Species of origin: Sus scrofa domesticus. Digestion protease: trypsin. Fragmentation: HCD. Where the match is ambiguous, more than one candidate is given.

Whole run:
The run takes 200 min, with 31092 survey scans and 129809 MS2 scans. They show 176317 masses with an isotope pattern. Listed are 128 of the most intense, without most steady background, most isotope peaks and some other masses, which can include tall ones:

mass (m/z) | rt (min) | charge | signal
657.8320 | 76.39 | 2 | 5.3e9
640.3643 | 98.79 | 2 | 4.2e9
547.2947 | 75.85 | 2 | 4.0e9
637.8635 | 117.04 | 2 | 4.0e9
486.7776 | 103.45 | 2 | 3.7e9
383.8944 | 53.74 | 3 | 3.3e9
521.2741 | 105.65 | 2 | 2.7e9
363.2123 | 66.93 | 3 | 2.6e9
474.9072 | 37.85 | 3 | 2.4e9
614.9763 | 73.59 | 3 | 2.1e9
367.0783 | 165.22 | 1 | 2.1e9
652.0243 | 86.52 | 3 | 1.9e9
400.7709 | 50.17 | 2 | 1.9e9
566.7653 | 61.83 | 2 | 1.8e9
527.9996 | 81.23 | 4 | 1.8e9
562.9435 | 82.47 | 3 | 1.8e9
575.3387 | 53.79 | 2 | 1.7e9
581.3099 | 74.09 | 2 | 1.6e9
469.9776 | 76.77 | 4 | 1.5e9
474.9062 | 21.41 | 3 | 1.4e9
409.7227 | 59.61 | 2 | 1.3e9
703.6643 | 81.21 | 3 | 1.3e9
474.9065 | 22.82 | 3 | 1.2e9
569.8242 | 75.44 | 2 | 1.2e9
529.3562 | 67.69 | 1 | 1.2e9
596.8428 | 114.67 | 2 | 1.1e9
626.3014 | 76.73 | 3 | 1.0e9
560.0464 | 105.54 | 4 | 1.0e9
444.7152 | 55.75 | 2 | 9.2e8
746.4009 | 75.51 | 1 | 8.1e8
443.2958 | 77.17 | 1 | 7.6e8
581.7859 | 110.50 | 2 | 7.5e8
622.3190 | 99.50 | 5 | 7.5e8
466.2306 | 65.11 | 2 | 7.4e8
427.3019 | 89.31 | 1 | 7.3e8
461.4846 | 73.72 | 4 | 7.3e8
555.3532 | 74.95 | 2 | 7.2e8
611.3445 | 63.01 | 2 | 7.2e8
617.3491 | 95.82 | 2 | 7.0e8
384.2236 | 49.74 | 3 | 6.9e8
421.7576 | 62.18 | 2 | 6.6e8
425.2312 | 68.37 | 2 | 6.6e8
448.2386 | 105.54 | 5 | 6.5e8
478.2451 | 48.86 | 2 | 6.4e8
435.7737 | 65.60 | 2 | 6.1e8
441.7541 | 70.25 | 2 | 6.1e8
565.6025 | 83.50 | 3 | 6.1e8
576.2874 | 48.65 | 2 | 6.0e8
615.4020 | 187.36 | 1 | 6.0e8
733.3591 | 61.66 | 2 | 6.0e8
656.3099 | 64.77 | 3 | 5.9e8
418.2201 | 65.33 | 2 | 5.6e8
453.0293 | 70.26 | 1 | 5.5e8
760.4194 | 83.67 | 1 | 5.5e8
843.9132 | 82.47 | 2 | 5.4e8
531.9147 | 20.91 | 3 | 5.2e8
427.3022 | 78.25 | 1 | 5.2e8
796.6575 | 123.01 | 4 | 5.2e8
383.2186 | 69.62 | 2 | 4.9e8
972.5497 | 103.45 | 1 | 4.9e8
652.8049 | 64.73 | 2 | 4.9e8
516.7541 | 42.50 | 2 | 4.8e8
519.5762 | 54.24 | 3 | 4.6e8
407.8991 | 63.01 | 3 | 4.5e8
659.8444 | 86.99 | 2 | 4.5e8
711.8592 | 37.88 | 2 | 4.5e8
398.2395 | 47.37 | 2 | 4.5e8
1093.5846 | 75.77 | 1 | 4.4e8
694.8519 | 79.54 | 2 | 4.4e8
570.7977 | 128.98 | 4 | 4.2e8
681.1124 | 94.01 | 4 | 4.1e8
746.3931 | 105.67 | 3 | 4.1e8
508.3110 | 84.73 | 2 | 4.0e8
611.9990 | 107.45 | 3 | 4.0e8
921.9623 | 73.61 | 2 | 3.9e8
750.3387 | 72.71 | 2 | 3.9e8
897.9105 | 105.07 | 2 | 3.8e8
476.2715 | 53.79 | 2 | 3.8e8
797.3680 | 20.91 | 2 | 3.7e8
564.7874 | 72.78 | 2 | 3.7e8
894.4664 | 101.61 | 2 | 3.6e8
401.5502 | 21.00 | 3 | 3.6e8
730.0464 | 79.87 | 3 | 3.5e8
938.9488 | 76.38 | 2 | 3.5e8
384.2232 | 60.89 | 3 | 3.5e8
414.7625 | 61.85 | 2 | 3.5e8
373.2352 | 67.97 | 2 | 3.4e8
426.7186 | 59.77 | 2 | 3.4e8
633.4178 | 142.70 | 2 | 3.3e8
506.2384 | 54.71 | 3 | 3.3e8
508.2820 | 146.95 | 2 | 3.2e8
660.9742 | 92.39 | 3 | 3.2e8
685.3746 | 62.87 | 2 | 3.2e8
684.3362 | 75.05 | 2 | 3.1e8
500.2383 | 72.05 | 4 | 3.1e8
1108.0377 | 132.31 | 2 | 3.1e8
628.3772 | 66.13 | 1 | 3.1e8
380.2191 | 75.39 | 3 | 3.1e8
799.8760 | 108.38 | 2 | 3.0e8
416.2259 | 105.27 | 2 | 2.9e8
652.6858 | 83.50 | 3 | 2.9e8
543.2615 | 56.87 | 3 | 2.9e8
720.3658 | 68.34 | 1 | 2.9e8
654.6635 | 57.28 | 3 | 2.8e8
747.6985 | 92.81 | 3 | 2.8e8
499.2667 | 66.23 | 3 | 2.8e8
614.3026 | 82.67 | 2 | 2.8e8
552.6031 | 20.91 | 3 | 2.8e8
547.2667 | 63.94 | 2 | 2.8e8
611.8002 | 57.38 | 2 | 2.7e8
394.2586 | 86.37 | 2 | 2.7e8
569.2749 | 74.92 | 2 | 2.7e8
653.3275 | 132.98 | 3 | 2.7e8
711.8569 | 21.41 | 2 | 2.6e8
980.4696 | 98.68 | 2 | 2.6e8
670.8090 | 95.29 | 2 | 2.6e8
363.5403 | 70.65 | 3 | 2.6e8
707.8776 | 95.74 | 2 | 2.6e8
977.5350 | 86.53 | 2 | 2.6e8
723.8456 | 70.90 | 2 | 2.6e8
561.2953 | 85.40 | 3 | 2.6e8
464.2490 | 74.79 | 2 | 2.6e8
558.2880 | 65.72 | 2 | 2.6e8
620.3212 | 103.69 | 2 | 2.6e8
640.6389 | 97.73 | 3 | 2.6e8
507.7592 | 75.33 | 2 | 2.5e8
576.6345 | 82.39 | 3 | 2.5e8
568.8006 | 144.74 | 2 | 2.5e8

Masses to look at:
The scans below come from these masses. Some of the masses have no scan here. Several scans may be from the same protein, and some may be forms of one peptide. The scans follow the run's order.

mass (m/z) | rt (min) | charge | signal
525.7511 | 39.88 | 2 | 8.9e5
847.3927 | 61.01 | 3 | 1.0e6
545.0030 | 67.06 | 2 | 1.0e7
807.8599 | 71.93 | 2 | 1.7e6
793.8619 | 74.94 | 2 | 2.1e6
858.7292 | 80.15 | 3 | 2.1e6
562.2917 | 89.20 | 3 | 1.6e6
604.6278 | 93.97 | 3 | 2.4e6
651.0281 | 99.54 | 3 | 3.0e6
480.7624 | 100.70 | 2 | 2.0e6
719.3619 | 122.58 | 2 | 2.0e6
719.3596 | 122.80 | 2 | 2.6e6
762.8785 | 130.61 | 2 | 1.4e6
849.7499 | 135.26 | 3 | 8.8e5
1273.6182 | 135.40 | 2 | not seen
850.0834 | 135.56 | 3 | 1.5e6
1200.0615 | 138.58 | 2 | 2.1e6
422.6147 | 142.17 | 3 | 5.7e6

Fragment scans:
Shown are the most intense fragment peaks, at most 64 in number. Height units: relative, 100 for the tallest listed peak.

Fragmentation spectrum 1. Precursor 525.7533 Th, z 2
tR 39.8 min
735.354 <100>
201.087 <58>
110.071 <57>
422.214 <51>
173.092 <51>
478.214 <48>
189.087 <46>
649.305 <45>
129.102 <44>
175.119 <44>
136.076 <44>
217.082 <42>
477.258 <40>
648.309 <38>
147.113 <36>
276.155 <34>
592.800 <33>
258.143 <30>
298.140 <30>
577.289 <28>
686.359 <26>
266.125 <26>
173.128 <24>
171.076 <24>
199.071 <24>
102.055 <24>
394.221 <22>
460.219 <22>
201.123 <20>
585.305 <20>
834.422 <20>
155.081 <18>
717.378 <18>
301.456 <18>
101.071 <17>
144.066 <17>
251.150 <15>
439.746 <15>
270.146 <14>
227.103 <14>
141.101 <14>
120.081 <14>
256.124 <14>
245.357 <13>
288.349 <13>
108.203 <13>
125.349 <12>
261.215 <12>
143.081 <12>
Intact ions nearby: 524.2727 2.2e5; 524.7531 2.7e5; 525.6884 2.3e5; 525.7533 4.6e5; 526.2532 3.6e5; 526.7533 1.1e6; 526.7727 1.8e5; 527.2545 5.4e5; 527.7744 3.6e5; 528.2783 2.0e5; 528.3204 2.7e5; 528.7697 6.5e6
Candidate: DTVSAVSDEK
P(correct): 99%
Protein: Microtubule associated protein 1B (MAP1B, A0A287BL20)
Peak annotations:
- y7, 735.354
- y4, 478.214
- a2, 189.087
- y1-H2O, 129.102
- b2, 217.082
- y1, 147.113
- y2, 276.155
- y2-H2O, 258.143
- b3-H2O, 298.140
- y5, 577.289
- b2-H2O, 199.071
- imm(E), 102.055
- y8, 834.422

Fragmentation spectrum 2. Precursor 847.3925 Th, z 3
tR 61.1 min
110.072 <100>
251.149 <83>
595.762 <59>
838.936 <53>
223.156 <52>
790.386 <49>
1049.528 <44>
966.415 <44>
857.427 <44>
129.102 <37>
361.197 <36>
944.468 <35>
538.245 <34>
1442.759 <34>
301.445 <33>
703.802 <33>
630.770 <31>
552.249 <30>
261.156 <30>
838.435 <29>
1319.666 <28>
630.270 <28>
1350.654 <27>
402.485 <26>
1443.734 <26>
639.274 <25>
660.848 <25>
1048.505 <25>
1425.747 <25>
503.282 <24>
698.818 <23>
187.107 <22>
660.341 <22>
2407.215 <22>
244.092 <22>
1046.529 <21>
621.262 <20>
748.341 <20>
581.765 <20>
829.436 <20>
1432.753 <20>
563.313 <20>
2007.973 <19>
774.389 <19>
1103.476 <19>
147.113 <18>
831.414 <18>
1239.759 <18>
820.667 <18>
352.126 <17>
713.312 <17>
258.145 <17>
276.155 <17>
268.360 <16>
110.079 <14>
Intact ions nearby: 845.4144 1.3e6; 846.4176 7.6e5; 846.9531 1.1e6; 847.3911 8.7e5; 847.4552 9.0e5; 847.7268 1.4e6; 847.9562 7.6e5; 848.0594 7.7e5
Candidate: SRYDSNVSGHSSFATSPAADNIEK
P(correct): 90%
Protein: OCIA domain-containing protein 1 (OCIAD1, A0A8D1XUH8)
Peak annotations:
- imm(H), 110.072
- b11++, 595.762
- b9, 966.415
- y8, 857.427
- y1-H2O, 129.102
- y9, 944.468
- b13-H2O++, 703.802
- b12-NH3++, 630.770
- b10++, 552.249
- b12-H2O++, 630.270
- y13, 1350.654
- b12++, 639.274
- y4, 503.282
- b14++, 748.341
- b10, 1103.476
- y1, 147.113
- y2-H2O, 258.145
- y2, 276.155

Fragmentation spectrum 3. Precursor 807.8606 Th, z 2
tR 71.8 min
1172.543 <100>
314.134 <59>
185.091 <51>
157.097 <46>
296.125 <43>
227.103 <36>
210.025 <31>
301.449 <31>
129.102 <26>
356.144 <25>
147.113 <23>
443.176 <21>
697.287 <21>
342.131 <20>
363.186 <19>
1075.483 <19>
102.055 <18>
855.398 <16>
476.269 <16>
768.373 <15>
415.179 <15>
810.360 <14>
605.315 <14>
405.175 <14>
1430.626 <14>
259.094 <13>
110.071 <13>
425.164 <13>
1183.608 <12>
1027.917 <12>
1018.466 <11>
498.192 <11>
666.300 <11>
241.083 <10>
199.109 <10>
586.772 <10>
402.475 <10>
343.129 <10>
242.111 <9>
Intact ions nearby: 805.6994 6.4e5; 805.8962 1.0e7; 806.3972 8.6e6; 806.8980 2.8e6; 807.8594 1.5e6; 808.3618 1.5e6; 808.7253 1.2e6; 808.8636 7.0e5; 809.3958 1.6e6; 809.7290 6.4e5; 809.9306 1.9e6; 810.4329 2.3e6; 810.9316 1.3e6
Candidate: SPEEPGYSYEISEK
P(correct): 99%
Protein: Microtubule associated protein 1B (MAP1B, A0A287BL20)
Peak annotations:
- y10, 1172.543
- b3, 314.134
- b2, 185.091
- a2, 157.097
- b3-H2O, 296.125
- PE internal, 227.103
- y1-H2O, 129.102
- PEE internal, 356.144
- y1, 147.113
- b4, 443.176
- y3, 363.186
- y9, 1075.483
- imm(E), 102.055
- y7, 855.398
- y4, 476.269
- y6, 768.373
- a4, 415.179
- y5, 605.315
- PGYS internal, 405.175
- y12, 1430.626
- b4-H2O, 425.164
- y8, 1018.466
- y10++, 586.772

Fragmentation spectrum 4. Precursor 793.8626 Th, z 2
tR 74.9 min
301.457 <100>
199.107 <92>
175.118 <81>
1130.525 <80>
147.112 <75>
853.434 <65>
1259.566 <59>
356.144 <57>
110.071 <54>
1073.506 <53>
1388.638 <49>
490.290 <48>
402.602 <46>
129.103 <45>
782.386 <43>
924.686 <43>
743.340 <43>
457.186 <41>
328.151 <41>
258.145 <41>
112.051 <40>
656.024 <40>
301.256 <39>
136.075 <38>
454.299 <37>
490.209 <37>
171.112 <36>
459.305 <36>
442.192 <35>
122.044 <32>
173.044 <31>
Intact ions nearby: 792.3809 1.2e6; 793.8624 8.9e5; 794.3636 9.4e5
Candidate: TPEEGGYAYEITEK
P(correct): 99%
Protein: Microtubule associated protein 1B (MAP1B, A0A287BL20)
Peak annotations:
- b2, 199.107
- y10, 1130.525
- y1, 147.112
- y7, 853.434
- y11, 1259.566
- PEE internal, 356.144
- y9, 1073.506
- y12, 1388.638
- y4, 490.290
- y1-H2O, 129.103
- y6, 782.386
- y13++, 743.340
- b4, 457.186
- b3, 328.151
- y2-H2O, 258.145
- imm(Y), 136.075
- a2, 171.112

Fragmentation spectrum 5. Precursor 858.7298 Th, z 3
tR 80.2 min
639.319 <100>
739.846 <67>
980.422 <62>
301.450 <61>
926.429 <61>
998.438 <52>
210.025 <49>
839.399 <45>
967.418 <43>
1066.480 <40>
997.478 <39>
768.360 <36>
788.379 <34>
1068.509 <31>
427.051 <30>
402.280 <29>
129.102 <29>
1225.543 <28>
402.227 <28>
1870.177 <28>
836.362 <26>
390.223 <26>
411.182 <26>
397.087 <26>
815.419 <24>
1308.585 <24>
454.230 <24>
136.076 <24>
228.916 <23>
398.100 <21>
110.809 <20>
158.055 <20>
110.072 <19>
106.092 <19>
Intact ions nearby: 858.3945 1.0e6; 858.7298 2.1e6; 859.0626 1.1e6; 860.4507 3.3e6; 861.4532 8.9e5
Candidate: ESIAAC(cam)HAASPPPTDAASAEPYGFR selected as M+1
P(correct): 90%
Protein: Microtubule associated protein 1B (MAP1B, A0A287BL20)
Peak annotations:
- y5, 639.319
- y14++, 739.846
- b10-H2O, 980.422
- y8, 926.429
- b10, 998.438
- y7, 839.399
- y9, 997.478
- y6, 768.360
- y15++, 788.379
- y10, 1068.509
- b5-H2O, 454.230
- imm(Y), 136.076
- imm(H), 110.072

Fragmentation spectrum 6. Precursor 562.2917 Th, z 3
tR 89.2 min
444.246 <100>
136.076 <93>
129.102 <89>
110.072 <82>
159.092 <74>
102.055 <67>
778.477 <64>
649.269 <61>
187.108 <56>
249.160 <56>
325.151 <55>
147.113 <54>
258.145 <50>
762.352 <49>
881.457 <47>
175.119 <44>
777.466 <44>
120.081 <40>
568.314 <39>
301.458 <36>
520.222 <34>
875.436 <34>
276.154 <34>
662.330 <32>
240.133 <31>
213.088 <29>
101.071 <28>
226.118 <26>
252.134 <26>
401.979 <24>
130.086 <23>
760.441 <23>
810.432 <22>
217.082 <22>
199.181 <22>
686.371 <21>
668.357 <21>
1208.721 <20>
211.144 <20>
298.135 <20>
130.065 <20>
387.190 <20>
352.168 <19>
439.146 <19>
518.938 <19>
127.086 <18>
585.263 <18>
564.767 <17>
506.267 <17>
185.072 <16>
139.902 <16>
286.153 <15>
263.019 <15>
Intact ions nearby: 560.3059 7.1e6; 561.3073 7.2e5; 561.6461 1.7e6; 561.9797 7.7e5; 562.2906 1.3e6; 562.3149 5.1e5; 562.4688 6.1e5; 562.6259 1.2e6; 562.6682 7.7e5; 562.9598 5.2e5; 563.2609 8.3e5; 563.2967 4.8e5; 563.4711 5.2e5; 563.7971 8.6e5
Candidate: DVKPQLELIEDEEK
P(correct): 99%
Protein: Microtubule associated protein 1B (MAP1B, A0A287BL20)
Peak annotations:
- y1-H2O, 129.102
- imm(E), 102.055
- y5, 649.269
- a2, 187.108
- y1, 147.113
- y2-H2O, 258.145
- y6, 762.352
- b5, 568.314
- y4, 520.222
- y7, 875.436
- y2, 276.154
- imm(Q), 101.071
- y1-NH3, 130.086
- b7, 810.432
- y3-H2O, 387.190

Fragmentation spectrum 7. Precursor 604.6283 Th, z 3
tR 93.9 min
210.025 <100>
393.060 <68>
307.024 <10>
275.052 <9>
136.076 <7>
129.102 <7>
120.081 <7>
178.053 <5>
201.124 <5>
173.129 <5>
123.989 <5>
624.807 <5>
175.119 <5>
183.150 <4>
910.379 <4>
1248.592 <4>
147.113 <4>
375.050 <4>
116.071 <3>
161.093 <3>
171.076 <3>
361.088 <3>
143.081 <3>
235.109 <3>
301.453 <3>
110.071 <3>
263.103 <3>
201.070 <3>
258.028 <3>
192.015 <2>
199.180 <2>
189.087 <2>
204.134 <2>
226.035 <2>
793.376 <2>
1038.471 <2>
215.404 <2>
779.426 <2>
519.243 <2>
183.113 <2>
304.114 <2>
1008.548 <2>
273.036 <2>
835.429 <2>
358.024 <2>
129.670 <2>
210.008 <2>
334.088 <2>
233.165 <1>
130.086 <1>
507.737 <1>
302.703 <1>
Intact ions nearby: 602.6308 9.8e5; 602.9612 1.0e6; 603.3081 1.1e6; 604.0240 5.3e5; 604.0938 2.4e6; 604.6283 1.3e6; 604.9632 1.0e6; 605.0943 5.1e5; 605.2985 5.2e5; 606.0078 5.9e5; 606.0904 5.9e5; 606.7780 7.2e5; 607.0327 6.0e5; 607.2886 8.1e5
Candidate: STDFIPIKEDFDQEK
P(correct): 90%
Protein: Microtubule associated protein 1B (MAP1B, A0A287BL20)
Peak annotations:
- y1-H2O, 129.102
- imm(F), 120.081
- y10++, 624.807
- y7, 910.379
- y1, 147.113
- a2, 161.093
- b2-H2O, 171.076
- b2, 189.087
- y8, 1038.471
- y4, 519.243
- b3, 304.114
- y1-NH3, 130.086

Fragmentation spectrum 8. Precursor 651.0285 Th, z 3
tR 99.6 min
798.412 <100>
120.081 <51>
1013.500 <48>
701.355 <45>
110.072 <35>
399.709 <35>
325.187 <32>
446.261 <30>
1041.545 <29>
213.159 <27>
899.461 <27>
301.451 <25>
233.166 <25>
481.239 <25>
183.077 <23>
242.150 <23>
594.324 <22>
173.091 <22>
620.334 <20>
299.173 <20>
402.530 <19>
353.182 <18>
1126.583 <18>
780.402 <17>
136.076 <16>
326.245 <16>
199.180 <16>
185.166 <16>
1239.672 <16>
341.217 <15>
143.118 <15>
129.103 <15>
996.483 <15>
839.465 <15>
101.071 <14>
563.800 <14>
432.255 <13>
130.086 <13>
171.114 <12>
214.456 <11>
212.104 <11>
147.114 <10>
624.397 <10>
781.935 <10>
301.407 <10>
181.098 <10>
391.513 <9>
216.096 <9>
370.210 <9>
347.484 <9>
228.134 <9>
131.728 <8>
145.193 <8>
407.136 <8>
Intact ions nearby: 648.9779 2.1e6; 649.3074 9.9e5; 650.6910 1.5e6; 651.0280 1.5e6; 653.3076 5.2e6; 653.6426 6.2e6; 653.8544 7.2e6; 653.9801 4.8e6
Candidate: EAGLQLVLINTPPGDREK selected as M+1
P(correct): 90%
Protein: Putative hydroxypyruvate isomerase (A0A480VIG6)
Peak annotations:
- y7, 798.412
- y9, 1013.500
- y6, 701.355
- y7++, 399.709
- LV internal, 213.159
- y8, 899.461
- b5-H2O, 481.239
- b2-H2O, 183.077
- LQ internal, 242.150
- b6-H2O, 594.324
- a2, 173.091
- y11++, 620.334
- GLQ internal, 299.173
- b4-H2O, 353.182
- y10, 1126.583
- y7-H2O, 780.402
- LVL internal, 326.245
- LV-CO internal, 185.166
- y11, 1239.672
- QLV internal, 341.217
- GL-CO internal, 143.118
- y1-H2O, 129.103
- y9-NH3, 996.483
- imm(Q), 101.071
- y10++, 563.800
- y3, 432.255
- y1-NH3, 130.086
- GL internal, 171.114
- y1, 147.114
- y14-NH3++, 781.935
- NT internal, 216.096
- AGLQ internal, 370.210
- IN internal, 228.134

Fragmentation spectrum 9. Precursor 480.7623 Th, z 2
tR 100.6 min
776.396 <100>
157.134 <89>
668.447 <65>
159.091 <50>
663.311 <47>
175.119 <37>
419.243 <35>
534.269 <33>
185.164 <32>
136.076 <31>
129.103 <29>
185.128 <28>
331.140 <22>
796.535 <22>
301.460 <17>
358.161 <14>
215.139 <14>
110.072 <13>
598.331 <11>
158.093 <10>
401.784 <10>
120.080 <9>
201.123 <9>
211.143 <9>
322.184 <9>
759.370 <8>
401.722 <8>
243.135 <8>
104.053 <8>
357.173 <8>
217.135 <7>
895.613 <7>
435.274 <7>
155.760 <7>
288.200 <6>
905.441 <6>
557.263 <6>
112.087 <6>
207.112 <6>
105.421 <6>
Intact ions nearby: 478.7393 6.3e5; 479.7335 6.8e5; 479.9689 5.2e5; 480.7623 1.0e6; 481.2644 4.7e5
Candidate: AILEDMLR
P(correct): 99%
Protein: Long-chain-fatty-acid--CoA ligase (ACSL1, A0A0B8S0C6)
Peak annotations:
- y6, 776.396
- a2, 157.134
- y5, 663.311
- y1, 175.119
- y3, 419.243
- y4, 534.269
- b2, 185.128
- LED internal, 358.161
- LE-CO internal, 215.139
- y1-NH3, 158.093
- y6-NH3, 759.370
- LE internal, 243.135
- imm(M), 104.053
- y2, 288.200
- imm(R-NH3), 112.087

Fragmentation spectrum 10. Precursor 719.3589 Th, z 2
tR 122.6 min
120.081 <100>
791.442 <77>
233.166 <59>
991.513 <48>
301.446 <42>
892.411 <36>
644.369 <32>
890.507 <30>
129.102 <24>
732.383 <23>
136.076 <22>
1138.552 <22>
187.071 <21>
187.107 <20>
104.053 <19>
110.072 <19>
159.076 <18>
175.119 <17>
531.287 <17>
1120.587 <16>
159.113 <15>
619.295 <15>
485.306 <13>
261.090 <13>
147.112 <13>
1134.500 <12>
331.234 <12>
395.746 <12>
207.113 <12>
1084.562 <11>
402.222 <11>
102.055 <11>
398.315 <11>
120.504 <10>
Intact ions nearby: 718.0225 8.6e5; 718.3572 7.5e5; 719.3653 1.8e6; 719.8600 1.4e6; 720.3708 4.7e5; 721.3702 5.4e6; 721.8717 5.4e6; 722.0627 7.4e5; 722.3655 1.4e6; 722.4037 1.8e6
Candidate: GEMETVFLENLR
P(correct): 99%
Protein: Putative hydroxypyruvate isomerase (A0A480VIG6)
Peak annotations:
- imm(F), 120.081
- y6, 791.442
- y5, 644.369
- y7, 890.507
- b2, 187.071
- imm(M), 104.053
- a2, 159.076
- y1, 175.119
- y4, 531.287
- y9, 1120.587
- EM internal, 261.090
- imm(E), 102.055

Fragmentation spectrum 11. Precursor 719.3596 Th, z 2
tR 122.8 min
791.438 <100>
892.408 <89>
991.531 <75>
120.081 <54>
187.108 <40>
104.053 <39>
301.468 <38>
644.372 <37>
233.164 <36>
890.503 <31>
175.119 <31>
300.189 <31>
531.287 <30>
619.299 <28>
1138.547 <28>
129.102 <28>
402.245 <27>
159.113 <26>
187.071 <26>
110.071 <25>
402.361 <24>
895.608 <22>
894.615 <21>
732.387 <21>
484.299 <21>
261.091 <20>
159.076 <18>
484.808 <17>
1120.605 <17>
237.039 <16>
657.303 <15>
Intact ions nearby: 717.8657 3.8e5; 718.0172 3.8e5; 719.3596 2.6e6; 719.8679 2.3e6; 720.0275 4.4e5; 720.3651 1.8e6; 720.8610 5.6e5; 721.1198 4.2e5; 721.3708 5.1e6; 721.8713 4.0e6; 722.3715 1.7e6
Same precursor as scan 10 and at about the same time. Recurring here: that scan's b2, y1, y4, y5, y6, y7 and y9.
Candidate: GEMETVFLENLR
P(correct): 90%
Protein: Putative hydroxypyruvate isomerase (A0A480VIG6)
Peak annotations:
- y6, 791.438
- imm(F), 120.081
- imm(M), 104.053
- y5, 644.372
- y7, 890.503
- y1, 175.119
- y4, 531.287
- y3, 402.245
- b2, 187.071
- a2, 159.076
- y9, 1120.605

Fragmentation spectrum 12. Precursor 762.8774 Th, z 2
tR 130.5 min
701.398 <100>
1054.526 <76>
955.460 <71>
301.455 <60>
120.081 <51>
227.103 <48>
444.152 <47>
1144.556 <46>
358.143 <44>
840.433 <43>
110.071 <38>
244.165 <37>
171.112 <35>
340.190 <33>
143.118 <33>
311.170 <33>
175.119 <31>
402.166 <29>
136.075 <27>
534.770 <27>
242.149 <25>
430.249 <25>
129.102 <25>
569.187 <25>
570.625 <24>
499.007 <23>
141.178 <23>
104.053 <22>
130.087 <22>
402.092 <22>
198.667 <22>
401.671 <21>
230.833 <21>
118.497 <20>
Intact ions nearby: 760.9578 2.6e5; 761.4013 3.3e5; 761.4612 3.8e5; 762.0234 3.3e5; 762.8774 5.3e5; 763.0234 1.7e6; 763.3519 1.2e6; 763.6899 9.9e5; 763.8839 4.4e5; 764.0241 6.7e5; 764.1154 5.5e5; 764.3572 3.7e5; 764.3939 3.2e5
Candidate: MPELVDFQQYVR
P(correct): 90%
Protein: Long-chain-fatty-acid--CoA ligase (ACSL1, A0A0B8S0C6)
Peak annotations:
- y8, 1054.526
- y7, 955.460
- imm(F), 120.081
- b3, 358.143
- y6, 840.433
- y1, 175.119
- imm(Y), 136.075
- imm(M), 104.053

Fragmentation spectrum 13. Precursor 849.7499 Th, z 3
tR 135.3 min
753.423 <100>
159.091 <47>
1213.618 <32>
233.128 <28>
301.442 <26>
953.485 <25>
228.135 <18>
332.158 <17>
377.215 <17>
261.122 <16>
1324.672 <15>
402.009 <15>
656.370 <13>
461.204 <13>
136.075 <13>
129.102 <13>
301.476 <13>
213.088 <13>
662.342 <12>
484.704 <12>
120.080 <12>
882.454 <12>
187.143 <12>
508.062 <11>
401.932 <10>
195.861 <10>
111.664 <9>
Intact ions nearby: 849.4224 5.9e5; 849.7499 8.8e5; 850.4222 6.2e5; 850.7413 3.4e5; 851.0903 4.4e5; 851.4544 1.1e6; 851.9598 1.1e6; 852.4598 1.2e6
Candidate: AAGSSGFQAAEIGWPYAEPPEALAR selected as M+1
P(correct): 60%
Protein: Putative hydroxypyruvate isomerase (A0A480VIG6), if the peptide is right
Peak annotations:
- y7, 753.423
- imm(W), 159.091
- y11, 1213.618
- PY-CO internal, 233.128
- PYA internal, 332.158
- y7++, 377.215
- PY internal, 261.122
- y6, 656.370
- PYAE internal, 461.204
- imm(Y), 136.075
- imm(F), 120.080

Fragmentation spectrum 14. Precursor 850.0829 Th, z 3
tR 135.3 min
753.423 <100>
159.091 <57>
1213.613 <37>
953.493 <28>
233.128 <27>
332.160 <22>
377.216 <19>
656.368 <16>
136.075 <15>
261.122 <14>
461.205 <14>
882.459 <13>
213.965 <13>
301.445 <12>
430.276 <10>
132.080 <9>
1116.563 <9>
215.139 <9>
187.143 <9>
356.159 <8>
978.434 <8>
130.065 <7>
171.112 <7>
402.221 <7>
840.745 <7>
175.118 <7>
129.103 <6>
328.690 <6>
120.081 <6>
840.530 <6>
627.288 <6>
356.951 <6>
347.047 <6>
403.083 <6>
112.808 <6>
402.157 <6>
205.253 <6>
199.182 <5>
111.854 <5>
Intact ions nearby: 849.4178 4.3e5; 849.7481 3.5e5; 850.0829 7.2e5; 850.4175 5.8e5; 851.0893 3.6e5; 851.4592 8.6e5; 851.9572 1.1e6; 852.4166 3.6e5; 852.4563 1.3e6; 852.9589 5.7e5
Candidate: AAGSSGFQAAEIGWPYAEPPEALAR selected as M+2
P(correct): 90%
Protein: Putative hydroxypyruvate isomerase (A0A480VIG6)
Peak annotations:
- y7, 753.423
- imm(W), 159.091
- y11, 1213.613
- y9, 953.493
- PY-CO internal, 233.128
- PYA internal, 332.160
- y7++, 377.216
- y6, 656.368
- imm(Y), 136.075
- PY internal, 261.122
- y8, 882.459
- y4, 430.276
- y10, 1116.563
- b5-H2O, 356.159
- IG internal, 171.112
- y1, 175.118
- y6++, 328.690
- imm(F), 120.081

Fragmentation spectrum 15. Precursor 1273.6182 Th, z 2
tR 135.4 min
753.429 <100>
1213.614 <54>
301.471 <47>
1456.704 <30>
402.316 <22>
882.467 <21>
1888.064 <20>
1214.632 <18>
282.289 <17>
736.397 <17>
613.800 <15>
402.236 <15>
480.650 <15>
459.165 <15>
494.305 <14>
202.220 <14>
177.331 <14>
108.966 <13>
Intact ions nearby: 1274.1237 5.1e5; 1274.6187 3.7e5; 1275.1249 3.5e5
Candidate: AAGSSGFQAAEIGWPYAEPPEALAR
P(correct): 60%
Protein: Putative hydroxypyruvate isomerase (A0A480VIG6), if the peptide is right
Peak annotations:
- y7, 753.429
- y11, 1213.614
- y13, 1456.704
- y8, 882.467
- y7-NH3, 736.397

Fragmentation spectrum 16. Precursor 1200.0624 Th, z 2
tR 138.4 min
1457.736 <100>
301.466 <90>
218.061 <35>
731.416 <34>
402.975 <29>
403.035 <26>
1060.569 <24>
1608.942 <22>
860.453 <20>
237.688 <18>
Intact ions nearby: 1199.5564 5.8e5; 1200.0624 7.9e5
Candidate: GFVGC(cam)EYQPQGDTVEGLSWLR selected as M+1
P(correct): 60%
Protein: Putative hydroxypyruvate isomerase (A0A480VIG6), if the peptide is right
Peak annotations:
- y13, 1457.736
- GC(cam) internal, 218.061
- y6, 731.416
- y9, 1060.569
- y7, 860.453

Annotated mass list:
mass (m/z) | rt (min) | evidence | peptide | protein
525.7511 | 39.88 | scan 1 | DTVSAVSDEK | MAP1B
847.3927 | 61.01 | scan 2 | SRYDSNVSGHSSFATSPAADNIEK | OCIAD1
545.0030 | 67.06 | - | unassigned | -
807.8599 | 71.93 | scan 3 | SPEEPGYSYEISEK | MAP1B
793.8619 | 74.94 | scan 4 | TPEEGGYAYEITEK | MAP1B
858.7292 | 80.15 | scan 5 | ESIAAC(cam)HAASPPPTDAASAEPYGFR selected as M+1 | MAP1B
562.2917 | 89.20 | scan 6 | DVKPQLELIEDEEK | MAP1B
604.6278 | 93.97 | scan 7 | STDFIPIKEDFDQEK | MAP1B
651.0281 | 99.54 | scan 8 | EAGLQLVLINTPPGDREK selected as M+1 | Putative hydroxypyruvate isomerase (A0A480VIG6)
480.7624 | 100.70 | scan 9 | AILEDMLR | ACSL1
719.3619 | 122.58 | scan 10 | GEMETVFLENLR | Putative hydroxypyruvate isomerase (A0A480VIG6)
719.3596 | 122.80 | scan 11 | GEMETVFLENLR | Putative hydroxypyruvate isomerase (A0A480VIG6)
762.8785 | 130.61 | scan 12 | MPELVDFQQYVR | ACSL1
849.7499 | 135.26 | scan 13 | AAGSSGFQAAEIGWPYAEPPEALAR selected as M+1 (uncertain) | Putative hydroxypyruvate isomerase (A0A480VIG6), if the peptide is right
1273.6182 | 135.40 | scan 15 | AAGSSGFQAAEIGWPYAEPPEALAR (uncertain) | Putative hydroxypyruvate isomerase (A0A480VIG6), if the peptide is right
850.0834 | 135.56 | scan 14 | AAGSSGFQAAEIGWPYAEPPEALAR selected as M+2 | Putative hydroxypyruvate isomerase (A0A480VIG6)
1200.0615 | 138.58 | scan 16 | GFVGC(cam)EYQPQGDTVEGLSWLR selected as M+1 (uncertain) | Putative hydroxypyruvate isomerase (A0A480VIG6), if the peptide is right
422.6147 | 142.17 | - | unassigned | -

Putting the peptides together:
- Scans 1, 3, 4, 5, 6 and 7: 6 peptides of Microtubule associated protein 1B (MAP1B, A0A287BL20). These scans cover residues 855-868, 1247-1256, 1468-1482, 1815-1839, 1938-1951 and 1955-1968 of its 2474 residues.
- Scans 8, 10, 11 and 14: 3 peptides of Putative hydroxypyruvate isomerase (A0A480VIG6). These scans cover residues 26-50, 54-71 and 123-134 of its 277 residues. Scans 13, 15 and 16 may belong here too.
- Scans 9 and 12: 2 peptides of Long-chain-fatty-acid--CoA ligase (ACSL1, A0A0B8S0C6). These scans cover residues 13-24 and 634-641 of its 699 residues.